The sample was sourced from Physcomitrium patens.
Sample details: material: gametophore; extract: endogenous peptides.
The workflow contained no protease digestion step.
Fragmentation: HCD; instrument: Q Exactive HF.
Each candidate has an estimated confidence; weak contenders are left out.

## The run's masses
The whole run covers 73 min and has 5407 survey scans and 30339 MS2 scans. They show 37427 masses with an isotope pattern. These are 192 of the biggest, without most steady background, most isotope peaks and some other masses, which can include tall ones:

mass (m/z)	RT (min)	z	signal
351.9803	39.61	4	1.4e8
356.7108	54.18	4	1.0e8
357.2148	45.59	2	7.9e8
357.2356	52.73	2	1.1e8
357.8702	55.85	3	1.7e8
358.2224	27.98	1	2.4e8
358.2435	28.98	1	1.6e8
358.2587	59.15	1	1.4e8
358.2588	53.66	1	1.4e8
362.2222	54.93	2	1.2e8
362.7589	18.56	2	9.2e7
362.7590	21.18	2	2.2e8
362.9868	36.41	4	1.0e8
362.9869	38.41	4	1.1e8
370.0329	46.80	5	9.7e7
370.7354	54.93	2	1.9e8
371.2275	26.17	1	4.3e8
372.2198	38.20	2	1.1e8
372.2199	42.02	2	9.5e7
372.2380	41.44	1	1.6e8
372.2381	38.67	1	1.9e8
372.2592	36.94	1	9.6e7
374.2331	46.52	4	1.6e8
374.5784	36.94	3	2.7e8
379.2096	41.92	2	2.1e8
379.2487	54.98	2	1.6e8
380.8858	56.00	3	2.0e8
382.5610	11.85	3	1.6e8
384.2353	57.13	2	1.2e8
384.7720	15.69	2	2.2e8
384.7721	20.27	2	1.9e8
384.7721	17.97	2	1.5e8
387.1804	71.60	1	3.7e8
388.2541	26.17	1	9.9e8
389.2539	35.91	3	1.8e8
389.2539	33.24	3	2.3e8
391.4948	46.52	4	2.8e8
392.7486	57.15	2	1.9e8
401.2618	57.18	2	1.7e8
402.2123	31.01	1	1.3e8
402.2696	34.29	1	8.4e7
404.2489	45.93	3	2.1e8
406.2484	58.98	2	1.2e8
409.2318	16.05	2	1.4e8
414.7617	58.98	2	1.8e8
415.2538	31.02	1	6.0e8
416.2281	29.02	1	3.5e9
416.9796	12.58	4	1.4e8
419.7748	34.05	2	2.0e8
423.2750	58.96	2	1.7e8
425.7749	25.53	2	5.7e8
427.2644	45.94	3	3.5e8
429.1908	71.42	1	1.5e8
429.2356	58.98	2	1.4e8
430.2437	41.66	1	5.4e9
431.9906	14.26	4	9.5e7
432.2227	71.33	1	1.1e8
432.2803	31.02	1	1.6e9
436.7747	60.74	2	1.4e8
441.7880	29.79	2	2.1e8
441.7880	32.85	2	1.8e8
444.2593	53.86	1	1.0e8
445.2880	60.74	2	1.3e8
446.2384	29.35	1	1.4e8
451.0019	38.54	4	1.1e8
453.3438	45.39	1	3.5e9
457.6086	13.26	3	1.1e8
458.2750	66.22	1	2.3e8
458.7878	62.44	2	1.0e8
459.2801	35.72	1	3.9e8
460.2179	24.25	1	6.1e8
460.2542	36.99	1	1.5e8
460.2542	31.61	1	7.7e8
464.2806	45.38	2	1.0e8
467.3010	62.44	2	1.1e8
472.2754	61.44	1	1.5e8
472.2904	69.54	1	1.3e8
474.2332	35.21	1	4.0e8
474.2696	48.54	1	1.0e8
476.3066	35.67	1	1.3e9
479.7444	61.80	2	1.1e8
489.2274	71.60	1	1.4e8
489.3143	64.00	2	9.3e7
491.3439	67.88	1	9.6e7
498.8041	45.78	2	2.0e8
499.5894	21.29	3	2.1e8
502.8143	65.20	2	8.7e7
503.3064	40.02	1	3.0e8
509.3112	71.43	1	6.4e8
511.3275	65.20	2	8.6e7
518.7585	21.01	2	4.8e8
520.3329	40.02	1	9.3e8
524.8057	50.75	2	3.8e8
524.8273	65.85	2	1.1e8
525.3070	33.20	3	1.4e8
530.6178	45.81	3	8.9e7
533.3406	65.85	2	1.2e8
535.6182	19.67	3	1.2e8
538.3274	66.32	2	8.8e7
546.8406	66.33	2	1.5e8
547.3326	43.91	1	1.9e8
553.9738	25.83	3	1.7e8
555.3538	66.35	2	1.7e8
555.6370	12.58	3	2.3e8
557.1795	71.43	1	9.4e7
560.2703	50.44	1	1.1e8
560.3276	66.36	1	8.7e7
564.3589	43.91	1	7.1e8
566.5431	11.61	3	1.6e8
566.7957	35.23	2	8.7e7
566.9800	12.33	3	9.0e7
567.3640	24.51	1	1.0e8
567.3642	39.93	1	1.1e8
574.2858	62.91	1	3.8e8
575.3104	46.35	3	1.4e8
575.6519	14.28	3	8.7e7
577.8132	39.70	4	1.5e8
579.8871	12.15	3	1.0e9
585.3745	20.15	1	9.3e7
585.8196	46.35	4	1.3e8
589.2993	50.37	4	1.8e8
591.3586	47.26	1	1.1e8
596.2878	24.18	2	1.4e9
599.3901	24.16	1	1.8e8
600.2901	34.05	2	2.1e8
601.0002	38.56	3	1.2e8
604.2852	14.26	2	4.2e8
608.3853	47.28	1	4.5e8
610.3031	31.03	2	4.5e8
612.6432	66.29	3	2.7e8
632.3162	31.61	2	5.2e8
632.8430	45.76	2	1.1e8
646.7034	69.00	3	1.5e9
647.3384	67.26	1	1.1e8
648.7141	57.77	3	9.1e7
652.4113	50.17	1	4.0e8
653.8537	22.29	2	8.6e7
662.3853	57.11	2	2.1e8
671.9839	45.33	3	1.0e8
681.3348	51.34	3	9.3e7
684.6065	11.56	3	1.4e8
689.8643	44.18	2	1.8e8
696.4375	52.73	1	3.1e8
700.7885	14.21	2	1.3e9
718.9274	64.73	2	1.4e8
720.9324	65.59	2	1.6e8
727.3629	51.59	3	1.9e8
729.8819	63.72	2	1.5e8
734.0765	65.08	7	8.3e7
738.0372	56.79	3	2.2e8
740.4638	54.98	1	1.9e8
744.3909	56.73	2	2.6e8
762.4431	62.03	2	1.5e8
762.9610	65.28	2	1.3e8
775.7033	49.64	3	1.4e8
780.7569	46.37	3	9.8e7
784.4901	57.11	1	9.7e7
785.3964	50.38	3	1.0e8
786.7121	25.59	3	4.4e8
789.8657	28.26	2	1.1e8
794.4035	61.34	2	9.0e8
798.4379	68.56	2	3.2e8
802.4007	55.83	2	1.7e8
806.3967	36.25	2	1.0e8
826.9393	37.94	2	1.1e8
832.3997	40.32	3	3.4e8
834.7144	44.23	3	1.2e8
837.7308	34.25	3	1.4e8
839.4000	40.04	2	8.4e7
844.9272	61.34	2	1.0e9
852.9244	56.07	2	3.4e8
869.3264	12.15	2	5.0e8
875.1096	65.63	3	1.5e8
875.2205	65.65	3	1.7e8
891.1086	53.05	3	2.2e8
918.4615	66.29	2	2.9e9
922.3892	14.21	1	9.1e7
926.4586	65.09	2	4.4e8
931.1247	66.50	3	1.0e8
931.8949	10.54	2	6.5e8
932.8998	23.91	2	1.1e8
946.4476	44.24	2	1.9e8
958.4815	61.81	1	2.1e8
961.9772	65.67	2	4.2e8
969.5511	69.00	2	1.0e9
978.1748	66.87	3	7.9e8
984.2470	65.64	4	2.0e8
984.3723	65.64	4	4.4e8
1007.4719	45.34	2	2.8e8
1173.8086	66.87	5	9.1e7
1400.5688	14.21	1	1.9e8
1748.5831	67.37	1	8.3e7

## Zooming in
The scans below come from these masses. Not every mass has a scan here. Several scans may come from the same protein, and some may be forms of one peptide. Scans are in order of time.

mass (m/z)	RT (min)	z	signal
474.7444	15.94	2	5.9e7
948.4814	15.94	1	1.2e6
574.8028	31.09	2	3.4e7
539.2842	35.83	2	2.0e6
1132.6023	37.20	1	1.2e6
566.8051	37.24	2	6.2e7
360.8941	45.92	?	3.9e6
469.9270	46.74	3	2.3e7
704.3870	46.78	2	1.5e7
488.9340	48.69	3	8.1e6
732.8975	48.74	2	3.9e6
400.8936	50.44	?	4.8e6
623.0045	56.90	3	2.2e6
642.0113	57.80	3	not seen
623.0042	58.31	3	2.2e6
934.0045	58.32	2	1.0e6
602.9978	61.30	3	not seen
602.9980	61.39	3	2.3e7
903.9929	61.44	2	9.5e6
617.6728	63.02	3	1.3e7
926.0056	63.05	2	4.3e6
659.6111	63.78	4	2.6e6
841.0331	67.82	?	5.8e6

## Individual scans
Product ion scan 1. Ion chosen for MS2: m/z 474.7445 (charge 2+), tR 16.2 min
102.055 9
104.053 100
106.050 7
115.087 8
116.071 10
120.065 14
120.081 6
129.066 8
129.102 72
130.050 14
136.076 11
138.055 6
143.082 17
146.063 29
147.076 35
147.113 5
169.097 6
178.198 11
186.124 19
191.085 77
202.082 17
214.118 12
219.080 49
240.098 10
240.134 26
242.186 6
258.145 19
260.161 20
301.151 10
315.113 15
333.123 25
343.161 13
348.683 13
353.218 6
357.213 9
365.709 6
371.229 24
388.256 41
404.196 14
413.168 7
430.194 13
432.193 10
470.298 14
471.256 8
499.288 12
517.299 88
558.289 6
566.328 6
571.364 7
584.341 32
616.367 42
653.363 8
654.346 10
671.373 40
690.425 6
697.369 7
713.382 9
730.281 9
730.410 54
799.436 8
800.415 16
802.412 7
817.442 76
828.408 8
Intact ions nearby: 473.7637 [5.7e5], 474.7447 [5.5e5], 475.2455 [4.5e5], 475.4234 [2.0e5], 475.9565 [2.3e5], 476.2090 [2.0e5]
Sequences that fit:
1) MSNVEKIQ (very high)
From: Uncharacterized protein (LOC112291799, A0A2K1JIX3)
Peak labels:
102.055 9 immonium E
104.053 100 immonium M
106.050 7 unknown
115.087 8 unknown
116.071 10 unknown
120.065 14 unknown
120.081 6 unknown
129.066 8 y1-H2O
129.102 72 unknown
130.050 14 y1-NH3
136.076 11 unknown
138.055 6 unknown
143.082 17 unknown
146.063 29 unknown
147.076 35 y1
147.113 5 unknown
169.097 6 unknown
178.198 11 unknown
186.124 19 NV-CO internal
191.085 77 a2
202.082 17 SN internal
214.118 12 NV internal
219.080 49 b2
240.098 10 unknown
240.134 26 EK-H2O internal
242.186 6 KI internal
258.145 19 EK internal
260.161 20 y2
301.151 10 SNV internal
315.113 15 b3-H2O
333.123 25 b3
343.161 13 NVE internal
348.683 13 unknown
353.218 6 unknown
357.213 9 VEK internal
365.709 6 y6^2
371.229 24 y3-NH3
388.256 41 y3
404.196 14 a4
413.168 7 unknown
430.194 13 SNVE internal
432.193 10 b4
470.298 14 VEKI internal
471.256 8 NVEK internal
499.288 12 y4-H2O
517.299 88 y4
558.289 6 unknown
566.328 6 unknown
571.364 7 unknown
584.341 32 unknown
616.367 42 y5
653.363 8 unknown
654.346 10 unknown
671.373 40 unknown
690.425 6 unknown
697.369 7 unknown
713.382 9 y6-NH3
730.281 9 unknown
730.410 54 y6
799.436 8 y7-H2O
800.415 16 y7-NH3
802.412 7 b7
817.442 76 y7
828.408 8 unknown

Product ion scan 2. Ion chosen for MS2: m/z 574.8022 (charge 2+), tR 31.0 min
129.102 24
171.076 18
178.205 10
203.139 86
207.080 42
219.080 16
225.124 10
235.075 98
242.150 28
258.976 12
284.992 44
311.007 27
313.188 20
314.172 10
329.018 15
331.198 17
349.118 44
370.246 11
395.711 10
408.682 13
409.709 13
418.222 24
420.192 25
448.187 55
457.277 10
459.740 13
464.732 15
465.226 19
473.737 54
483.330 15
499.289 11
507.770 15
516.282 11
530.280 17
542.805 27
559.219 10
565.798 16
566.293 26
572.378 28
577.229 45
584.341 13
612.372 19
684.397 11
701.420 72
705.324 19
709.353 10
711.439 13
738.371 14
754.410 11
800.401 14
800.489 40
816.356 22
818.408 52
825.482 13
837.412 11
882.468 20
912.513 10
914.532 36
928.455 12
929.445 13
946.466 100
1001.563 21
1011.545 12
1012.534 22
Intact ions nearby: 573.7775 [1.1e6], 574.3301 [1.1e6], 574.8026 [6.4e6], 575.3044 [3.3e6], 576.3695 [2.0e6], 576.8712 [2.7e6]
Sequences that fit:
1) M[+15.9949]SNVEKIQLA (very high)
From: Uncharacterized protein (LOC112291799, A0A2K1JIX3)
Peak labels:
129.102 24 unknown
171.076 18 b2-CH4SO
178.205 10 unknown
203.139 86 y2
207.080 42 a2
219.080 16 unknown
225.124 10 unknown
235.075 98 b2
242.150 28 IQ internal
258.976 12 unknown
284.992 44 unknown
311.007 27 unknown
313.188 20 y3-H2O
314.172 10 y3-NH3
329.018 15 unknown
331.198 17 y3
349.118 44 b3
370.246 11 KIQ internal
395.711 10 unknown
408.682 13 unknown
409.709 13 b7^2
418.222 24 unknown
420.192 25 a4
448.187 55 b4
457.277 10 unknown
459.740 13 unknown
464.732 15 b8-H2O^2
465.226 19 b8-NH3^2
473.737 54 b8^2
483.330 15 KIQL internal
499.289 11 EKIQ internal
507.770 15 unknown
516.282 11 unknown
530.280 17 b9^2
542.805 27 parent-CH4SO^2
559.219 10 b5-H2O
565.798 16 parent-H2O^2
566.293 26 parent-NH3^2
572.378 28 y5
577.229 45 b5
584.341 13 unknown
612.372 19 unknown
684.397 11 y6-NH3
701.420 72 y6
705.324 19 b6
709.353 10 unknown
711.439 13 unknown
738.371 14 unknown
754.410 11 b7-CH4SO
800.401 14 b7-H2O
800.489 40 y7
816.356 22 unknown
818.408 52 b7
825.482 13 unknown
837.412 11 unknown
882.468 20 b8-CH4SO
912.513 10 unknown
914.532 36 y8
928.455 12 b8-H2O
929.445 13 b8-NH3
946.466 100 b8
1001.563 21 y9
1011.545 12 unknown
1012.534 22 unknown

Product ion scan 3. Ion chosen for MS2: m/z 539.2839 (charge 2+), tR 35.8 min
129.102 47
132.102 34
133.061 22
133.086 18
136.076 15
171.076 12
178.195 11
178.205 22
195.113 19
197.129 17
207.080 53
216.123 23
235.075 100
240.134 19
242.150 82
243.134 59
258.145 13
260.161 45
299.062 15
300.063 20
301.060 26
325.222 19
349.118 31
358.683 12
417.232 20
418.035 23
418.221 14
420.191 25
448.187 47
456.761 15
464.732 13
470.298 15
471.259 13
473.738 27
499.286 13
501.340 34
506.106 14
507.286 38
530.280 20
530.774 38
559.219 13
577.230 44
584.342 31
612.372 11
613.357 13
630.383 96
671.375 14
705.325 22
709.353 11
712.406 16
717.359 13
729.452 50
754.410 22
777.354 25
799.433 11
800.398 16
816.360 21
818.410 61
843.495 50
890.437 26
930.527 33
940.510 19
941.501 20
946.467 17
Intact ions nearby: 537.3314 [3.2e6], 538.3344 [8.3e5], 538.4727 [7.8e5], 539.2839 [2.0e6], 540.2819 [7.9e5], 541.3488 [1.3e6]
Relative to scan 2, the neutral mass is about 71.04 Da lighter. Shared peaks include scan 2's b2, b3, b4, b5, b6, b7, b8 and b8^2. Moved by the same mass: that scan's y2 to 132.102 (y1 here), y3 to 260.161 (y2 here), y5 to 501.340 (y4 here), y6 to 630.383 (y5 here), y7 to 729.452 (y6 here).
Sequences that fit:
1) M[+15.9949]SNVEKIQL (very high)
From: Uncharacterized protein (LOC112291799, A0A2K1JIX3)
Peak labels:
129.102 47 unknown
132.102 34 y1
133.061 22 unknown
133.086 18 unknown
136.076 15 unknown
171.076 12 b2-CH4SO
178.195 11 unknown
178.205 22 unknown
195.113 19 unknown
197.129 17 unknown
207.080 53 a2
216.123 23 unknown
235.075 100 b2
240.134 19 EK-H2O internal
242.150 82 y2-H2O
243.134 59 y2-NH3
258.145 13 EK internal
260.161 45 y2
299.062 15 unknown
300.063 20 unknown
301.060 26 unknown
325.222 19 unknown
349.118 31 b3
358.683 12 unknown
417.232 20 unknown
418.035 23 unknown
418.221 14 unknown
420.191 25 a4
448.187 47 b4
456.761 15 y8-H2O^2
464.732 13 b8-H2O^2
470.298 15 VEKI internal
471.259 13 NVEK internal
473.738 27 b8^2
499.286 13 EKIQ internal
501.340 34 y4
506.106 14 unknown
507.286 38 parent-CH4SO^2
530.280 20 parent-H2O^2
530.774 38 parent-NH3^2
559.219 13 b5-H2O
577.230 44 b5
584.342 31 unknown
612.372 11 y5-H2O
613.357 13 y5-NH3
630.383 96 y5
671.375 14 unknown
705.325 22 b6
709.353 11 unknown
712.406 16 unknown
717.359 13 unknown
729.452 50 y6
754.410 22 b7-CH4SO
777.354 25 unknown
799.433 11 unknown
800.398 16 b7-H2O
816.360 21 unknown
818.410 61 b7
843.495 50 y7
890.437 26 unknown
930.527 33 y8
940.510 19 unknown
941.501 20 unknown
946.467 17 b8

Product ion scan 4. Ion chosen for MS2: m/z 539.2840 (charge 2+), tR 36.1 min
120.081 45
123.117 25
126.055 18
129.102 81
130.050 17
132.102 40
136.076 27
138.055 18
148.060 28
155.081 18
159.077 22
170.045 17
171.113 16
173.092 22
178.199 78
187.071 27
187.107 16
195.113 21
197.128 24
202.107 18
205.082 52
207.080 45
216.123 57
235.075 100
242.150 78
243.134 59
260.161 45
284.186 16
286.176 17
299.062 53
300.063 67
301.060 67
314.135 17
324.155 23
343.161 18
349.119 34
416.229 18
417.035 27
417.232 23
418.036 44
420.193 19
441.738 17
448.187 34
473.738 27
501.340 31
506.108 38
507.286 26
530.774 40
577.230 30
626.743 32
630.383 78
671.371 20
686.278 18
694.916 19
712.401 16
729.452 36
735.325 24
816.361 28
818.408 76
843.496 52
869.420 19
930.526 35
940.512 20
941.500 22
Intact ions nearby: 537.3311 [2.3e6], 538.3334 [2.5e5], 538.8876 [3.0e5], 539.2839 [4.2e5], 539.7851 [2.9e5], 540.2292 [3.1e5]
Same precursor as scan 3 and at about the same time. Shared peaks include that scan's b8^2, y1, y2, y4, y5, y6, y7 and y8.
Sequences that fit:
1) M[+15.9949]SNVEKIQL (very high)
From: Uncharacterized protein (LOC112291799, A0A2K1JIX3)
Peak labels:
120.081 45 unknown
123.117 25 unknown
126.055 18 unknown
129.102 81 unknown
130.050 17 unknown
132.102 40 y1
136.076 27 unknown
138.055 18 unknown
148.060 28 unknown
155.081 18 unknown
159.077 22 unknown
170.045 17 unknown
171.113 16 unknown
173.092 22 unknown
178.199 78 unknown
187.071 27 unknown
187.107 16 unknown
195.113 21 unknown
197.128 24 unknown
202.107 18 unknown
205.082 52 unknown
207.080 45 a2
216.123 57 unknown
235.075 100 b2
242.150 78 y2-H2O
243.134 59 y2-NH3
260.161 45 y2
284.186 16 unknown
286.176 17 unknown
299.062 53 unknown
300.063 67 unknown
301.060 67 unknown
314.135 17 unknown
324.155 23 unknown
343.161 18 NVE internal
349.119 34 b3
416.229 18 unknown
417.035 27 unknown
417.232 23 unknown
418.036 44 unknown
420.193 19 a4
441.738 17 unknown
448.187 34 b4
473.738 27 b8^2
501.340 31 y4
506.108 38 unknown
507.286 26 parent-CH4SO^2
530.774 40 parent-NH3^2
577.230 30 b5
626.743 32 unknown
630.383 78 y5
671.371 20 unknown
686.278 18 unknown
694.916 19 unknown
712.401 16 unknown
729.452 36 y6
735.325 24 unknown
816.361 28 unknown
818.408 76 b7
843.496 52 y7
869.420 19 unknown
930.526 35 y8
940.512 20 unknown
941.500 22 unknown

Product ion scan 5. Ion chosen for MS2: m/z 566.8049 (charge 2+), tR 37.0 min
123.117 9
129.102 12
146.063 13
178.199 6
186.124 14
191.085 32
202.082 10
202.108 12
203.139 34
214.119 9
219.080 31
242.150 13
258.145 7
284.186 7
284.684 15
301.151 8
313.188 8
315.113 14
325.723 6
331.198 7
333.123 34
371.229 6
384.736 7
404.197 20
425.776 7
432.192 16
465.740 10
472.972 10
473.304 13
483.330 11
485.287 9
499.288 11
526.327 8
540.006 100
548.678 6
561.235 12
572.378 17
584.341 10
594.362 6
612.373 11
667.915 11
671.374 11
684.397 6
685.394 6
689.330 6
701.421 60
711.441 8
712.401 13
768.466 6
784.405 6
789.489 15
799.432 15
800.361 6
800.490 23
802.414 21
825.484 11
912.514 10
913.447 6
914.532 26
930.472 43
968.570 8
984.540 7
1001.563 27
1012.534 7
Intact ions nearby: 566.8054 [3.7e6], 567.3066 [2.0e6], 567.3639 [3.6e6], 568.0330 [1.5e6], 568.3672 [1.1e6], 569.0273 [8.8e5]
Against scan 2, this peptide measures about 15.99 Da lighter. Shared peaks include that scan's y2, y3, y5, y6, y7, y8 and y9. Shifted by that mass: scan 2's b2 to 219.080, b3 to 333.123, b4 to 432.192, b5 to 561.235, b6 to 689.330.
Sequences that fit:
1) MSNVEKIQLA (very high)
From: Uncharacterized protein (LOC112291799, A0A2K1JIX3)
Peak labels:
123.117 9 unknown
129.102 12 unknown
146.063 13 unknown
178.199 6 unknown
186.124 14 NV-CO internal
191.085 32 a2
202.082 10 SN internal
202.108 12 unknown
203.139 34 y2
214.119 9 NV internal
219.080 31 b2
242.150 13 IQ internal
258.145 7 EK internal
284.186 7 unknown
284.684 15 unknown
301.151 8 SNV internal
313.188 8 y3-H2O
315.113 14 b3-H2O
325.723 6 unknown
331.198 7 y3
333.123 34 b3
371.229 6 EKI internal
384.736 7 unknown
404.197 20 a4
425.776 7 unknown
432.192 16 b4
465.740 10 b8^2
472.972 10 unknown
473.304 13 unknown
483.330 11 KIQL internal
485.287 9 unknown
499.288 11 EKIQ internal
526.327 8 unknown
540.006 100 unknown
548.678 6 unknown
561.235 12 b5
572.378 17 y5
584.341 10 unknown
594.362 6 unknown
612.373 11 unknown
667.915 11 unknown
671.374 11 unknown
684.397 6 y6-NH3
685.394 6 unknown
689.330 6 b6
701.421 60 y6
711.441 8 unknown
712.401 13 unknown
768.466 6 unknown
784.405 6 b7-H2O
789.489 15 unknown
799.432 15 unknown
800.361 6 unknown
800.490 23 y7
802.414 21 b7
825.484 11 unknown
912.514 10 unknown
913.447 6 b8-NH3
914.532 26 y8
930.472 43 b8
968.570 8 unknown
984.540 7 y9-NH3
1001.563 27 y9
1012.534 7 unknown

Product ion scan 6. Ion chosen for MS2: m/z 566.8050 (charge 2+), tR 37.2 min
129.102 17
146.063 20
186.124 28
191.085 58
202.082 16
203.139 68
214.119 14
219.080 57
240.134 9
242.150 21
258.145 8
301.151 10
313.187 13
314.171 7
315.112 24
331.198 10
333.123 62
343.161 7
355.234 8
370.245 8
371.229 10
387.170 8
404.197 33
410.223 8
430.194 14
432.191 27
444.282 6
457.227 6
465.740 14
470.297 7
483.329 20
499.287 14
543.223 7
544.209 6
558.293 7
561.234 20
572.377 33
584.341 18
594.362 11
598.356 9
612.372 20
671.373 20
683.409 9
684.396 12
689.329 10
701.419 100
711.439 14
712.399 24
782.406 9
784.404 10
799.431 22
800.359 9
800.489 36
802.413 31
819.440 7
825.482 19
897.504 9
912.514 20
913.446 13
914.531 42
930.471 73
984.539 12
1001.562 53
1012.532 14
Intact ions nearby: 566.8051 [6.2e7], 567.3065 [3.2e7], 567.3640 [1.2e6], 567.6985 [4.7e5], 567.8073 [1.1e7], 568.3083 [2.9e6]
The same precursor as scan 5 and at about the same time. Recurring here: scan 5's b8^2, y2, y3, y5, y6, y7, y8 and y9.
Sequences that fit:
1) MSNVEKIQLA (very high)
From: Uncharacterized protein (LOC112291799, A0A2K1JIX3)
Peak labels:
129.102 17 unknown
146.063 20 unknown
186.124 28 NV-CO internal
191.085 58 a2
202.082 16 SN internal
203.139 68 y2
214.119 14 NV internal
219.080 57 b2
240.134 9 EK-H2O internal
242.150 21 IQ internal
258.145 8 EK internal
301.151 10 SNV internal
313.187 13 y3-H2O
314.171 7 y3-NH3
315.112 24 b3-H2O
331.198 10 y3
333.123 62 b3
343.161 7 NVE internal
355.234 8 IQL internal
370.245 8 KIQ internal
371.229 10 EKI internal
387.170 8 unknown
404.197 33 a4
410.223 8 unknown
430.194 14 SNVE internal
432.191 27 b4
444.282 6 y4
457.227 6 b8-NH3^2
465.740 14 b8^2
470.297 7 VEKI internal
483.329 20 KIQL internal
499.287 14 EKIQ internal
543.223 7 b5-H2O
544.209 6 b5-NH3
558.293 7 parent-NH3^2
561.234 20 b5
572.377 33 y5
584.341 18 unknown
594.362 11 unknown
598.356 9 unknown
612.372 20 unknown
671.373 20 unknown
683.409 9 y6-H2O
684.396 12 y6-NH3
689.329 10 b6
701.419 100 y6
711.439 14 unknown
712.399 24 unknown
782.406 9 unknown
784.404 10 b7-H2O
799.431 22 unknown
800.359 9 unknown
800.489 36 y7
802.413 31 b7
819.440 7 unknown
825.482 19 unknown
897.504 9 y8-NH3
912.514 20 unknown
913.446 13 b8-NH3
914.531 42 y8
930.471 73 b8
984.539 12 y9-NH3
1001.562 53 y9
1012.532 14 unknown

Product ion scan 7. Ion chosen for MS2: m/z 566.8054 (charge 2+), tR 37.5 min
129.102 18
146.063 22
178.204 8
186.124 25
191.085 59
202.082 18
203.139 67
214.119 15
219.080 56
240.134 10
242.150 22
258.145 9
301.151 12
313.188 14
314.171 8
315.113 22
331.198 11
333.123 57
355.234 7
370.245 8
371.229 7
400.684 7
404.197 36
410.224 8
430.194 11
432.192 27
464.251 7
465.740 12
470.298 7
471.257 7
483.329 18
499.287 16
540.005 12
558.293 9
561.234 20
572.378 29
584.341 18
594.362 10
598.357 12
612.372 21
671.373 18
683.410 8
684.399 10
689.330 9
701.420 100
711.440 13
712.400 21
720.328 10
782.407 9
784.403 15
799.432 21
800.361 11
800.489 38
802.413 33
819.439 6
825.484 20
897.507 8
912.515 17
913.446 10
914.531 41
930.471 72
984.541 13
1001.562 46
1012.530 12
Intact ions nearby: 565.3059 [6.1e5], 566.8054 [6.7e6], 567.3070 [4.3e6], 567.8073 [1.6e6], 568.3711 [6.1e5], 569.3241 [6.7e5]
Same precursor as scan 6 and at about the same time. Recurring here: that scan's b8^2, y2, y3, y5, y6, y7, y8 and y9.
Sequences that fit:
1) MSNVEKIQLA (very high)
From: Uncharacterized protein (LOC112291799, A0A2K1JIX3)
Peak labels:
129.102 18 unknown
146.063 22 unknown
178.204 8 unknown
186.124 25 NV-CO internal
191.085 59 a2
202.082 18 SN internal
203.139 67 y2
214.119 15 NV internal
219.080 56 b2
240.134 10 EK-H2O internal
242.150 22 IQ internal
258.145 9 EK internal
301.151 12 SNV internal
313.188 14 y3-H2O
314.171 8 y3-NH3
315.113 22 b3-H2O
331.198 11 y3
333.123 57 b3
355.234 7 IQL internal
370.245 8 KIQ internal
371.229 7 EKI internal
400.684 7 unknown
404.197 36 a4
410.224 8 unknown
430.194 11 SNVE internal
432.192 27 b4
464.251 7 unknown
465.740 12 b8^2
470.298 7 VEKI internal
471.257 7 NVEK internal
483.329 18 KIQL internal
499.287 16 EKIQ internal
540.005 12 unknown
558.293 9 parent-NH3^2
561.234 20 b5
572.378 29 y5
584.341 18 unknown
594.362 10 unknown
598.357 12 unknown
612.372 21 unknown
671.373 18 unknown
683.410 8 y6-H2O
684.399 10 y6-NH3
689.330 9 b6
701.420 100 y6
711.440 13 unknown
712.400 21 unknown
720.328 10 unknown
782.407 9 unknown
784.403 15 b7-H2O
799.432 21 unknown
800.361 11 unknown
800.489 38 y7
802.413 33 b7
819.439 6 unknown
825.484 20 unknown
897.507 8 y8-NH3
912.515 17 unknown
913.446 10 b8-NH3
914.531 41 y8
930.471 72 b8
984.541 13 y9-NH3
1001.562 46 y9
1012.530 12 unknown

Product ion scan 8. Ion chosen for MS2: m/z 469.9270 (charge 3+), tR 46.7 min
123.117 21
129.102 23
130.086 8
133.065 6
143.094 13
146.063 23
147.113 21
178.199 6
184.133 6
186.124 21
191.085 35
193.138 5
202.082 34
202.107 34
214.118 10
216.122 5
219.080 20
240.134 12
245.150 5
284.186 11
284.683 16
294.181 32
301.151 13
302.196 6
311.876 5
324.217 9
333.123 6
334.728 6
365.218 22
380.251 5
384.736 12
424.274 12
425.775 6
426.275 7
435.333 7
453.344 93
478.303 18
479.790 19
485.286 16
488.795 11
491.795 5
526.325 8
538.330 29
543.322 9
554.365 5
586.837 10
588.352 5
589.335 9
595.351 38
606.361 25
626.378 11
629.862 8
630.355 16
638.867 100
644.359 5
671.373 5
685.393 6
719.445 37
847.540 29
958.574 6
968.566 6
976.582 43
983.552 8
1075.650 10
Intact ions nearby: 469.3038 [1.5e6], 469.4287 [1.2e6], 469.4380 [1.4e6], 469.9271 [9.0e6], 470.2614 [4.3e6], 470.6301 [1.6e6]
Relative to scan 7, this peptide measures about 275.16 Da heavier. Recurring here: that scan's b2 and b3. Shifted by that mass: that scan's y2 to 478.303 (y4 here), y3 to 606.361 (y5 here), y5 to 847.540 (y7 here), y6 to 976.582 (y8 here), y7 to 1075.650 (y9 here).
Sequences that fit:
1) MSNVEKIQLAFK (very high)
From: Uncharacterized protein (LOC112291799, A0A2K1JIX3)
Peak labels:
123.117 21 unknown
129.102 23 y1-H2O
130.086 8 y1-NH3
133.065 6 unknown
143.094 13 unknown
146.063 23 unknown
147.113 21 y1
178.199 6 unknown
184.133 6 unknown
186.124 21 NV-CO internal
191.085 35 a2
193.138 5 unknown
202.082 34 SN internal
202.107 34 unknown
214.118 10 NV internal
216.122 5 unknown
219.080 20 b2
240.134 12 unknown
245.150 5 unknown
284.186 11 unknown
284.683 16 unknown
294.181 32 y2
301.151 13 SNV internal
302.196 6 unknown
311.876 5 unknown
324.217 9 unknown
333.123 6 b3
334.728 6 unknown
365.218 22 y3
380.251 5 unknown
384.736 12 unknown
424.274 12 y7^2
425.775 6 unknown
426.275 7 IQLA internal
435.333 7 unknown
453.344 93 unknown
478.303 18 y4
479.790 19 y8-H2O^2
485.286 16 unknown
488.795 11 y8^2
491.795 5 unknown
526.325 8 unknown
538.330 29 y9^2
543.322 9 unknown
554.365 5 unknown
586.837 10 y10-NH3^2
588.352 5 unknown
589.335 9 y5-NH3
595.351 38 y10^2
606.361 25 y5
626.378 11 unknown
629.862 8 y11-H2O^2
630.355 16 y11-NH3^2
638.867 100 y11^2
644.359 5 unknown
671.373 5 unknown
685.393 6 unknown
719.445 37 y6
847.540 29 y7
958.574 6 y8-H2O
968.566 6 unknown
976.582 43 y8
983.552 8 unknown
1075.650 10 y9

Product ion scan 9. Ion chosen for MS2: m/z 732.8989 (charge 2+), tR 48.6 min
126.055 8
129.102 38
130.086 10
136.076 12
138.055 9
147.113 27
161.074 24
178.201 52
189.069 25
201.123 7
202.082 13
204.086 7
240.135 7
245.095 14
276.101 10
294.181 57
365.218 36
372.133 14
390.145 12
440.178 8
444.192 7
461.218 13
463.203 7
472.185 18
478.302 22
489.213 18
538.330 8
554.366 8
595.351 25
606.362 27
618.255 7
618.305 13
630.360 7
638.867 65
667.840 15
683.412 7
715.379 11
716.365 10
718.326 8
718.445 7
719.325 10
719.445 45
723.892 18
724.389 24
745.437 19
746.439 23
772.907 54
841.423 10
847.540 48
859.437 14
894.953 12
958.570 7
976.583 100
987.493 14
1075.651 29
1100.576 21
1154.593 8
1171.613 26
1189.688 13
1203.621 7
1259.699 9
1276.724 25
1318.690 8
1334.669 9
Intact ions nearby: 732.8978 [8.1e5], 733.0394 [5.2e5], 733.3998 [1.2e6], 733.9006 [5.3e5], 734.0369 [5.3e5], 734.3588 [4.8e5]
Against scan 8, this peptide measures about 57.02 Da heavier. Recurring here: that scan's y5, y6, y7, y8, y9, y9^2, y10^2 and y11^2. Moved by the same mass: that scan's b2 to 276.101 (b3 here), b3 to 390.145 (b4 here).
Sequences that fit:
1) GMSNVEKIQLAFK (very high)
From: Uncharacterized protein (LOC112291799, A0A2K1JIX3)
Peak labels:
126.055 8 unknown
129.102 38 y1-H2O
130.086 10 y1-NH3
136.076 12 unknown
138.055 9 unknown
147.113 27 y1
161.074 24 a2
178.201 52 unknown
189.069 25 b2
201.123 7 unknown
202.082 13 SN internal
204.086 7 unknown
240.135 7 unknown
245.095 14 unknown
276.101 10 b3
294.181 57 y2
365.218 36 y3
372.133 14 b4-H2O
390.145 12 b4
440.178 8 unknown
444.192 7 unknown
461.218 13 a5
463.203 7 unknown
472.185 18 b5-NH3
478.302 22 y4
489.213 18 b5
538.330 8 y9^2
554.366 8 unknown
595.351 25 y10^2
606.362 27 y5
618.255 7 b6
618.305 13 unknown
630.360 7 y11-NH3^2
638.867 65 y11^2
667.840 15 unknown
683.412 7 unknown
715.379 11 unknown
716.365 10 unknown
718.326 8 unknown
718.445 7 unknown
719.325 10 unknown
719.445 45 y6
723.892 18 parent-H2O^2
724.389 24 parent-NH3^2
745.437 19 unknown
746.439 23 unknown
772.907 54 unknown
841.423 10 b8-H2O
847.540 48 y7
859.437 14 b8
894.953 12 unknown
958.570 7 y8-H2O
976.583 100 y8
987.493 14 b9
1075.651 29 y9
1100.576 21 b10
1154.593 8 b11-NH3
1171.613 26 b11
1189.688 13 y10
1203.621 7 unknown
1259.699 9 y11-NH3
1276.724 25 y11
1318.690 8 b12
1334.669 9 unknown

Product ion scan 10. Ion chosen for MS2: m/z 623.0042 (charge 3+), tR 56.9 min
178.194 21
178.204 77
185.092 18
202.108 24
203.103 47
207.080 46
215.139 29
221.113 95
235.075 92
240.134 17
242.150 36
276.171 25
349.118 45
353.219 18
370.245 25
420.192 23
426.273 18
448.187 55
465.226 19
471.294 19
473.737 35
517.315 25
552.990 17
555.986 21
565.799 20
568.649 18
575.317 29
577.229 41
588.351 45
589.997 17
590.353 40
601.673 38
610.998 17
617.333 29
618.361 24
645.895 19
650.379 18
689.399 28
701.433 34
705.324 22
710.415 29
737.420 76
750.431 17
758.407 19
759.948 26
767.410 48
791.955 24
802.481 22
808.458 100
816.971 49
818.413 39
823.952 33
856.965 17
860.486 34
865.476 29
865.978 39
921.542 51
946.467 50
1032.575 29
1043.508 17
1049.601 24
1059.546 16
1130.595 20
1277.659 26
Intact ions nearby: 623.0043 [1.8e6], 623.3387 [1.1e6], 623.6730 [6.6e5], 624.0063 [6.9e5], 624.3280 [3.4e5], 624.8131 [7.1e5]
Against scan 2, this peptide measures about 718.40 Da heavier. The peaks in common include that scan's b2, b3, b4, b5, b6, b7, b8 and b8^2. Moved by the same mass: that scan's y2 to 921.542 (y8 here), y3 to 1049.601 (y9 here).
Sequences that fit:
1) M[+15.9949]SNVEKIQLAFKQITT (very high)
From: Uncharacterized protein (LOC112291799, A0A2K1JIX3)
Peak labels:
178.194 21 unknown
178.204 77 unknown
185.092 18 unknown
202.108 24 unknown
203.103 47 y2-H2O
207.080 46 a2
215.139 29 IT internal
221.113 95 y2
235.075 92 b2
240.134 17 unknown
242.150 36 IQ internal
276.171 25 FK internal
349.118 45 b3
353.219 18 unknown
370.245 25 KIQ internal
420.192 23 a4
426.273 18 IQLA internal
448.187 55 b4
465.226 19 b8-NH3^2
471.294 19 KQIT internal
473.737 35 b8^2
517.315 25 FKQI internal
552.990 17 unknown
555.986 21 unknown
565.799 20 b10^2
568.649 18 unknown
575.317 29 unknown
577.229 41 b5
588.351 45 unknown
589.997 17 unknown
590.353 40 y5
601.673 38 parent-CH4SO^3
610.998 17 unknown
617.333 29 parent-NH3^3
618.361 24 unknown
645.895 19 y11^2
650.379 18 unknown
689.399 28 unknown
701.433 34 unknown
705.324 22 b6
710.415 29 y12^2
737.420 76 y6
750.431 17 unknown
758.407 19 b13-H2O^2
759.948 26 y13^2
767.410 48 b13^2
791.955 24 unknown
802.481 22 unknown
808.458 100 y7
816.971 49 y14^2
818.413 39 b7
823.952 33 b14^2
856.965 17 unknown
860.486 34 y15^2
865.476 29 b15-H2O^2
865.978 39 b15-H2O^2 iso1
921.542 51 y8
946.467 50 b8
1032.575 29 y9-NH3
1043.508 17 unknown
1049.601 24 y9
1059.546 16 b9
1130.595 20 b10
1277.659 26 b11

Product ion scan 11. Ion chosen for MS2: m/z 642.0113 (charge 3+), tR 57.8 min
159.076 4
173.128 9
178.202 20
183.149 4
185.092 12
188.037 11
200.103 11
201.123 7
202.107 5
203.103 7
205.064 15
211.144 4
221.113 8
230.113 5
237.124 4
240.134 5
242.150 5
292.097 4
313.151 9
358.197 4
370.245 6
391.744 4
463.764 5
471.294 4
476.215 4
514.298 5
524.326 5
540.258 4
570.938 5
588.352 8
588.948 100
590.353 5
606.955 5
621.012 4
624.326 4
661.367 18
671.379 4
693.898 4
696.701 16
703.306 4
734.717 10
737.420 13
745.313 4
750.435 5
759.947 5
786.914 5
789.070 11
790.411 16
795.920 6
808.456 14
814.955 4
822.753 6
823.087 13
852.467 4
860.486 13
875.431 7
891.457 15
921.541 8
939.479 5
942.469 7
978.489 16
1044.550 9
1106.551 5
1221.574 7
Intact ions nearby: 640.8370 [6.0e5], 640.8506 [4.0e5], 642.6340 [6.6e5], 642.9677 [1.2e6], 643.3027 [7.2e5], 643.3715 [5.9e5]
Against scan 10, the neutral mass is about 57.02 Da heavier. Shared peaks include that scan's y2, y5, y6, y7, y8, y13^2 and y15^2. Shifted by that mass, divided by the ion's charge: scan 10's b2 to 292.097 (b3 here), b7 to 875.431 (b8 here), b13^2 to 795.920 (b14^2 here), b14^2 to 852.467 (b15^2 here).
Sequences that fit:
1) GM[+15.9949]SNVEKIQLAFKQITT (very high)
From: Uncharacterized protein (LOC112291799, A0A2K1JIX3)
Peak labels:
159.076 4 unknown
173.128 9 unknown
178.202 20 unknown
183.149 4 unknown
185.092 12 unknown
188.037 11 unknown
200.103 11 unknown
201.123 7 unknown
202.107 5 unknown
203.103 7 y2-H2O
205.064 15 b2
211.144 4 unknown
221.113 8 y2
230.113 5 unknown
237.124 4 unknown
240.134 5 unknown
242.150 5 unknown
292.097 4 b3
313.151 9 unknown
358.197 4 unknown
370.245 6 KIQ internal
391.744 4 unknown
463.764 5 unknown
471.294 4 KQIT internal
476.215 4 unknown
514.298 5 unknown
524.326 5 unknown
540.258 4 unknown
570.938 5 unknown
588.352 8 unknown
588.948 100 unknown
590.353 5 y5
606.955 5 unknown
621.012 4 unknown
624.326 4 unknown
661.367 18 unknown
671.379 4 unknown
693.898 4 unknown
696.701 16 unknown
703.306 4 unknown
734.717 10 unknown
737.420 13 y6
745.313 4 b7-NH3
750.435 5 unknown
759.947 5 y13^2
786.914 5 b14-H2O^2
789.070 11 unknown
790.411 16 unknown
795.920 6 b14^2
808.456 14 y7
814.955 4 unknown
822.753 6 unknown
823.087 13 unknown
852.467 4 b15^2
860.486 13 y15^2
875.431 7 b8
891.457 15 unknown
921.541 8 y8
939.479 5 unknown
942.469 7 unknown
978.489 16 unknown
1044.550 9 unknown
1106.551 5 unknown
1221.574 7 unknown

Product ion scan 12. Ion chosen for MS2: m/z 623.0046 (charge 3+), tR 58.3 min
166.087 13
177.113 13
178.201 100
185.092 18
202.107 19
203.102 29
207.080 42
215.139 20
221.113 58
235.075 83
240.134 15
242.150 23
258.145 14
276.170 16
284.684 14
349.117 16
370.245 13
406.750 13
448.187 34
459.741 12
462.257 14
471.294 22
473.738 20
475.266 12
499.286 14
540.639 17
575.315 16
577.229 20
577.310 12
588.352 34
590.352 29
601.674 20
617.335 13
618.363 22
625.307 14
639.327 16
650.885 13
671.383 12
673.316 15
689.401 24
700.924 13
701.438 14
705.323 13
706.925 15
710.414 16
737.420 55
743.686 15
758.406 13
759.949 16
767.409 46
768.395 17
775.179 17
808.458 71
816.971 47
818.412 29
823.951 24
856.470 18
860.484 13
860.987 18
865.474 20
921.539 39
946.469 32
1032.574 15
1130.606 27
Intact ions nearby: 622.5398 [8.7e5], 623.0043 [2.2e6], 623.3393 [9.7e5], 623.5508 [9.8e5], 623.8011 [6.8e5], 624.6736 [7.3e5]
Same precursor as scan 10. The peaks in common include that scan's y5, y6, y7, y8, y12^2, y13^2, y14^2 and y15^2.
Sequences that fit:
1) M[+15.9949]SNVEKIQLAFKQITT (very high)
From: Uncharacterized protein (LOC112291799, A0A2K1JIX3)
Peak labels:
166.087 13 unknown
177.113 13 unknown
178.201 100 unknown
185.092 18 unknown
202.107 19 unknown
203.102 29 y2-H2O
207.080 42 a2
215.139 20 IT internal
221.113 58 y2
235.075 83 b2
240.134 15 EK-H2O internal
242.150 23 IQ internal
258.145 14 EK internal
276.170 16 FK internal
284.684 14 unknown
349.117 16 b3
370.245 13 KIQ internal
406.750 13 unknown
448.187 34 b4
459.741 12 unknown
462.257 14 y4
471.294 22 KQIT internal
473.738 20 b8^2
475.266 12 AFKQ internal
499.286 14 EKIQ internal
540.639 17 unknown
575.315 16 unknown
577.229 20 b5
577.310 12 unknown
588.352 34 unknown
590.352 29 y5
601.674 20 parent-CH4SO^3
617.335 13 parent-NH3^3
618.363 22 unknown
625.307 14 unknown
639.327 16 b11^2
650.885 13 unknown
671.383 12 unknown
673.316 15 unknown
689.401 24 unknown
700.924 13 unknown
701.438 14 unknown
705.323 13 b6
706.925 15 unknown
710.414 16 y12^2
737.420 55 y6
743.686 15 unknown
758.406 13 b13-H2O^2
759.949 16 y13^2
767.409 46 b13^2
768.395 17 unknown
775.179 17 unknown
808.458 71 y7
816.971 47 y14^2
818.412 29 b7
823.951 24 b14^2
856.470 18 unknown
860.484 13 y15^2
860.987 18 y15^2 iso1
865.474 20 b15-H2O^2
921.539 39 y8
946.469 32 b8
1032.574 15 y9-NH3
1130.606 27 unknown

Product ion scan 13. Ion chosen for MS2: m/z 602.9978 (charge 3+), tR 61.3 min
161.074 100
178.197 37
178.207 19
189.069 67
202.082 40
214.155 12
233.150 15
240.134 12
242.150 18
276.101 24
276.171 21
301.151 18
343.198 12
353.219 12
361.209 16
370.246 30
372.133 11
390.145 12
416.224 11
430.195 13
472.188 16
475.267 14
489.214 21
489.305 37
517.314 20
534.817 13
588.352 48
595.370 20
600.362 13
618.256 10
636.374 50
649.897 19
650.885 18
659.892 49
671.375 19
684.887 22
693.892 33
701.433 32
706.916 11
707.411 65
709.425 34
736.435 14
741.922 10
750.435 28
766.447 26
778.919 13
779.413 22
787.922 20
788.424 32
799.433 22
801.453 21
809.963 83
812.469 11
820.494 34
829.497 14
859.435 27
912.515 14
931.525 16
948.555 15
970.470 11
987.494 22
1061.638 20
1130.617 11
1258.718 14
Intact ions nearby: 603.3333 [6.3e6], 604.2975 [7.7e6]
Compared with scan 9, the neutral mass is about 342.19 Da heavier. Recurring here: that scan's b2, b3, b4, b5, b6, b8 and b9. Shifted by that mass: scan 9's y1 to 489.305 (y4 here), y2 to 636.374 (y5 here), y3 to 707.411 (y6 here), y4 to 820.494 (y7 here), y5 to 948.555 (y8 here).
Sequences that fit:
1) GMSNVEKIQLAFKQIT (very high)
From: Uncharacterized protein (LOC112291799, A0A2K1JIX3)
Peak labels:
161.074 100 a2
178.197 37 unknown
178.207 19 unknown
189.069 67 b2
202.082 40 SN internal
214.155 12 IQ-CO internal
233.150 15 y2
240.134 12 unknown
242.150 18 IQ internal
276.101 24 b3
276.171 21 FK internal
301.151 18 SNV internal
343.198 12 y3-H2O
353.219 12 unknown
361.209 16 y3
370.246 30 KIQ internal
372.133 11 b4-H2O
390.145 12 b4
416.224 11 unknown
430.195 13 SNVE internal
472.188 16 b5-NH3
475.267 14 AFKQ internal
489.214 21 b5
489.305 37 y4
517.314 20 FKQI internal
534.817 13 unknown
588.352 48 unknown
595.370 20 y10^2
600.362 13 unknown
618.256 10 b6
636.374 50 y5
649.897 19 unknown
650.885 18 y11-H2O^2
659.892 49 y11^2
671.375 19 unknown
684.887 22 unknown
693.892 33 unknown
701.433 32 unknown
706.916 11 unknown
707.411 65 y6
709.425 34 y12^2
736.435 14 unknown
741.922 10 unknown
750.435 28 unknown
766.447 26 y13^2
778.919 13 b14-H2O^2
779.413 22 b14-NH3^2
787.922 20 b14^2
788.424 32 b14^2 iso1
799.433 22 unknown
801.453 21 y14-NH3^2
809.963 83 y14^2
812.469 11 unknown
820.494 34 y7
829.497 14 unknown
859.435 27 b8
912.515 14 unknown
931.525 16 y8-NH3
948.555 15 y8
970.470 11 b9-NH3
987.494 22 b9
1061.638 20 y9
1130.617 11 unknown
1258.718 14 unknown

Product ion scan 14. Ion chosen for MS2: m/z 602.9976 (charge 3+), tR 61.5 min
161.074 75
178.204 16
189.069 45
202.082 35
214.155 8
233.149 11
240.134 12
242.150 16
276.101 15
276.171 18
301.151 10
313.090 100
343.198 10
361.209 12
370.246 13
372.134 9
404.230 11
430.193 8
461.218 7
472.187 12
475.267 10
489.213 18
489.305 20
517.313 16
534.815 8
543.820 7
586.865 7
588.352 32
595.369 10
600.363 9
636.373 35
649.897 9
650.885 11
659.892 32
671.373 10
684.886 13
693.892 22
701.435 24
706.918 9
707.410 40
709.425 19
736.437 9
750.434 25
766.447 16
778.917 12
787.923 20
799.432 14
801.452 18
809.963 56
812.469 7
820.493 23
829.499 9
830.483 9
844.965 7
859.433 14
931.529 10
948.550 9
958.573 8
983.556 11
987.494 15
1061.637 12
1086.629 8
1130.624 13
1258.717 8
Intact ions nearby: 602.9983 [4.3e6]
Same precursor as scan 13 and at about the same time. Shared peaks include that scan's y7, y8, y9, y10^2, y11^2, y12^2, y13^2 and y14^2.
Sequences that fit:
1) GMSNVEKIQLAFKQIT (very high)
From: Uncharacterized protein (LOC112291799, A0A2K1JIX3)
Peak labels:
161.074 75 a2
178.204 16 unknown
189.069 45 b2
202.082 35 SN internal
214.155 8 IQ-CO internal
233.149 11 y2
240.134 12 unknown
242.150 16 IQ internal
276.101 15 b3
276.171 18 FK internal
301.151 10 SNV internal
313.090 100 unknown
343.198 10 y3-H2O
361.209 12 y3
370.246 13 KIQ internal
372.134 9 b4-H2O
404.230 11 FKQ internal
430.193 8 SNVE internal
461.218 7 a5
472.187 12 b5-NH3
475.267 10 AFKQ internal
489.213 18 b5
489.305 20 y4
517.313 16 FKQI internal
534.815 8 unknown
543.820 7 unknown
586.865 7 unknown
588.352 32 unknown
595.369 10 y10^2
600.363 9 unknown
636.373 35 y5
649.897 9 unknown
650.885 11 y11-H2O^2
659.892 32 y11^2
671.373 10 unknown
684.886 13 unknown
693.892 22 unknown
701.435 24 unknown
706.918 9 unknown
707.410 40 y6
709.425 19 y12^2
736.437 9 unknown
750.434 25 unknown
766.447 16 y13^2
778.917 12 b14-H2O^2
787.923 20 b14^2
799.432 14 unknown
801.452 18 y14-NH3^2
809.963 56 y14^2
812.469 7 unknown
820.493 23 y7
829.499 9 unknown
830.483 9 unknown
844.965 7 unknown
859.433 14 b8
931.529 10 y8-NH3
948.550 9 y8
958.573 8 unknown
983.556 11 unknown
987.494 15 b9
1061.637 12 y9
1086.629 8 unknown
1130.624 13 unknown
1258.717 8 unknown

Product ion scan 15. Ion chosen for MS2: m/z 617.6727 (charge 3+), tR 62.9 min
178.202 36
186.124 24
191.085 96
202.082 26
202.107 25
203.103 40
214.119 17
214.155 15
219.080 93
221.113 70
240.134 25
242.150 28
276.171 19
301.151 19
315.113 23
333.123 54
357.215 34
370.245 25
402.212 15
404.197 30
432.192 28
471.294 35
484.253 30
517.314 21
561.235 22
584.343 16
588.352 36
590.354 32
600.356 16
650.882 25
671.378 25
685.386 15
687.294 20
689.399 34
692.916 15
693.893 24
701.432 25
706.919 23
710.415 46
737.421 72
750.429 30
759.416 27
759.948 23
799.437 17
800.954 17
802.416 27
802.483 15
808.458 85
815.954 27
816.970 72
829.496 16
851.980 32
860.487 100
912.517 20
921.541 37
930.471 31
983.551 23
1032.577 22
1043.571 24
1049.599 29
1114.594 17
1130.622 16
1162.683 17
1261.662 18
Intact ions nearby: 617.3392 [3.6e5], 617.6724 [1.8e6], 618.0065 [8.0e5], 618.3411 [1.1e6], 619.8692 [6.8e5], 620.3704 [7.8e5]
Against scan 10, the neutral mass is about 15.99 Da lighter. The peaks in common include scan 10's y6, y7, y8, y9, y12^2, y13^2, y14^2 and y15^2. Shifted by that mass: scan 10's b2 to 219.080, b3 to 333.123, b4 to 432.192, b5 to 561.235, b7 to 802.416.
Sequences that fit:
1) MSNVEKIQLAFKQITT (very high)
From: Uncharacterized protein (LOC112291799, A0A2K1JIX3)
Peak labels:
178.202 36 unknown
186.124 24 NV-CO internal
191.085 96 a2
202.082 26 SN internal
202.107 25 unknown
203.103 40 y2-H2O
214.119 17 NV internal
214.155 15 IQ-CO internal
219.080 93 b2
221.113 70 y2
240.134 25 unknown
242.150 28 IQ internal
276.171 19 FK internal
301.151 19 SNV internal
315.113 23 b3-H2O
333.123 54 b3
357.215 34 VEK internal
370.245 25 KIQ internal
402.212 15 unknown
404.197 30 a4
432.192 28 b4
471.294 35 KQIT internal
484.253 30 unknown
517.314 21 FKQI internal
561.235 22 b5
584.343 16 unknown
588.352 36 unknown
590.354 32 y5
600.356 16 unknown
650.882 25 unknown
671.378 25 unknown
685.386 15 unknown
687.294 20 unknown
689.399 34 unknown
692.916 15 unknown
693.893 24 unknown
701.432 25 unknown
706.919 23 unknown
710.415 46 y12^2
737.421 72 y6
750.429 30 unknown
759.416 27 b13^2
759.948 23 y13^2
799.437 17 unknown
800.954 17 unknown
802.416 27 b7
802.483 15 unknown
808.458 85 y7
815.954 27 b14^2
816.970 72 y14^2
829.496 16 unknown
851.980 32 y15-NH3^2
860.487 100 y15^2
912.517 20 unknown
921.541 37 y8
930.471 31 b8
983.551 23 unknown
1032.577 22 y9-NH3
1043.571 24 unknown
1049.599 29 y9
1114.594 17 b10
1130.622 16 unknown
1162.683 17 y10
1261.662 18 b11

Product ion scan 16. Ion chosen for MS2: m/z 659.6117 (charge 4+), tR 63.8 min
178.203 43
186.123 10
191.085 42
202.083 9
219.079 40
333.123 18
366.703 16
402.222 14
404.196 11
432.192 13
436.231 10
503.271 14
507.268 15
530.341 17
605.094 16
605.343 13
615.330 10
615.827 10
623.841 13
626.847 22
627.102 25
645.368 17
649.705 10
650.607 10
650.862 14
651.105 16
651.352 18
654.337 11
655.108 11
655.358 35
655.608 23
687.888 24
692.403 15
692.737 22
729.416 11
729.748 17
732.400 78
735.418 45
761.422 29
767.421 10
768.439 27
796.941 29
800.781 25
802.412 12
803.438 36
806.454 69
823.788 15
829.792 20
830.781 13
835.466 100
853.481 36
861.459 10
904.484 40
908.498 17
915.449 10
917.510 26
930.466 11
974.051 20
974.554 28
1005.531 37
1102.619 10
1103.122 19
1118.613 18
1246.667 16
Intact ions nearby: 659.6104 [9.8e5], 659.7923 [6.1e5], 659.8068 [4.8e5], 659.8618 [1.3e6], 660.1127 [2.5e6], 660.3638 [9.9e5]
Compared with scan 15, the neutral mass is about 784.42 Da heavier. The peaks in common include that scan's b2, b3, b4, b7 and b8. Moved by the same mass, divided by the ion's charge: scan 15's y2 to 1005.531 (y9 here), y12^2 to 1102.619 (y19^2 here).
Sequences that fit:
1) MSNVEKIQLAFKQITTASDNLRK (very high)
From: Uncharacterized protein (LOC112291799, A0A2K1JIX3)
Peak labels:
178.203 43 unknown
186.123 10 unknown
191.085 42 a2
202.083 9 SN internal
219.079 40 b2
333.123 18 b3
366.703 16 y6^2
402.222 14 y7^2
404.196 11 a4
432.192 13 b4
436.231 10 unknown
503.271 14 y9^2
507.268 15 unknown
530.341 17 y4
605.094 16 y21^4
605.343 13 y21^4 iso1
615.330 10 y11-NH3^2
615.827 10 y11-NH3^2 iso1
623.841 13 y11^2
626.847 22 y22^4
627.102 25 y22^4 iso1
645.368 17 y5
649.705 10 y17^3
650.607 10 unknown
650.862 14 unknown
651.105 16 unknown
651.352 18 unknown
654.337 11 unknown
655.108 11 parent-H2O^4
655.358 35 parent-NH3^4
655.608 23 parent-NH3^4 iso1
687.888 24 y12^2
692.403 15 y18^3
692.737 22 y18^3 iso1
729.416 11 unknown
729.748 17 unknown
732.400 78 y6
735.418 45 y19^3
761.422 29 y13^2
767.421 10 unknown
768.439 27 y20^3
796.941 29 y14^2
800.781 25 unknown
802.412 12 b7
803.438 36 y7
806.454 69 y21^3
823.788 15 unknown
829.792 20 unknown
830.781 13 unknown
835.466 100 y22^3
853.481 36 y15^2
861.459 10 unknown
904.484 40 y8
908.498 17 unknown
915.449 10 unknown
917.510 26 y16^2
930.466 11 b8
974.051 20 y17^2
974.554 28 y17^2 iso1
1005.531 37 y9
1102.619 10 y19^2
1103.122 19 y19^2 iso1
1118.613 18 y10
1246.667 16 y11

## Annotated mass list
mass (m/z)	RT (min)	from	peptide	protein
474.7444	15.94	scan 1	MSNVEKIQ	Uncharacterized protein (A0A2K1JIX3)
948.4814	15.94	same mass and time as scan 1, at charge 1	MSNVEKIQ	Uncharacterized protein (A0A2K1JIX3)
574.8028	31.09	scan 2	M[+15.9949]SNVEKIQLA	Uncharacterized protein (A0A2K1JIX3)
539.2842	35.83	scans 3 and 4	M[+15.9949]SNVEKIQL	Uncharacterized protein (A0A2K1JIX3)
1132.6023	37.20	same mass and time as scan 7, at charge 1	MSNVEKIQLA	Uncharacterized protein (A0A2K1JIX3)
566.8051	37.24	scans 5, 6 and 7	MSNVEKIQLA	Uncharacterized protein (A0A2K1JIX3)
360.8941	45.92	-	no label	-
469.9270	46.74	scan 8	MSNVEKIQLAFK	Uncharacterized protein (A0A2K1JIX3)
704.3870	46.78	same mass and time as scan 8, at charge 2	MSNVEKIQLAFK	Uncharacterized protein (A0A2K1JIX3)
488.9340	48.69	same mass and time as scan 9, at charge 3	GMSNVEKIQLAFK	Uncharacterized protein (A0A2K1JIX3)
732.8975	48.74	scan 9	GMSNVEKIQLAFK	Uncharacterized protein (A0A2K1JIX3)
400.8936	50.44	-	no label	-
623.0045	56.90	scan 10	M[+15.9949]SNVEKIQLAFKQITT	Uncharacterized protein (A0A2K1JIX3)
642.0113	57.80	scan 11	GM[+15.9949]SNVEKIQLAFKQITT	Uncharacterized protein (A0A2K1JIX3)
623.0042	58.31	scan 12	M[+15.9949]SNVEKIQLAFKQITT	Uncharacterized protein (A0A2K1JIX3)
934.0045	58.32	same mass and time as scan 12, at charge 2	M[+15.9949]SNVEKIQLAFKQITT	Uncharacterized protein (A0A2K1JIX3)
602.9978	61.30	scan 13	GMSNVEKIQLAFKQIT	Uncharacterized protein (A0A2K1JIX3)
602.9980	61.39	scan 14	GMSNVEKIQLAFKQIT	Uncharacterized protein (A0A2K1JIX3)
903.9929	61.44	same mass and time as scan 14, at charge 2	GMSNVEKIQLAFKQIT	Uncharacterized protein (A0A2K1JIX3)
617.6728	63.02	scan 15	MSNVEKIQLAFKQITT	Uncharacterized protein (A0A2K1JIX3)
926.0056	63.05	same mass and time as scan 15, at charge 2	MSNVEKIQLAFKQITT	Uncharacterized protein (A0A2K1JIX3)
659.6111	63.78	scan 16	MSNVEKIQLAFKQITTASDNLRK	Uncharacterized protein (A0A2K1JIX3)
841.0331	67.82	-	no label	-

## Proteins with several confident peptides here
- Scans 1, 2, 3, 4, 5, 6, 7, 8, 9, 10, 11, 12, 13, 14, 15 and 16: 9 peptides of Uncharacterized protein (LOC112291799, A0A2K1JIX3). These scans cover residues 24-47 of its 543 residues.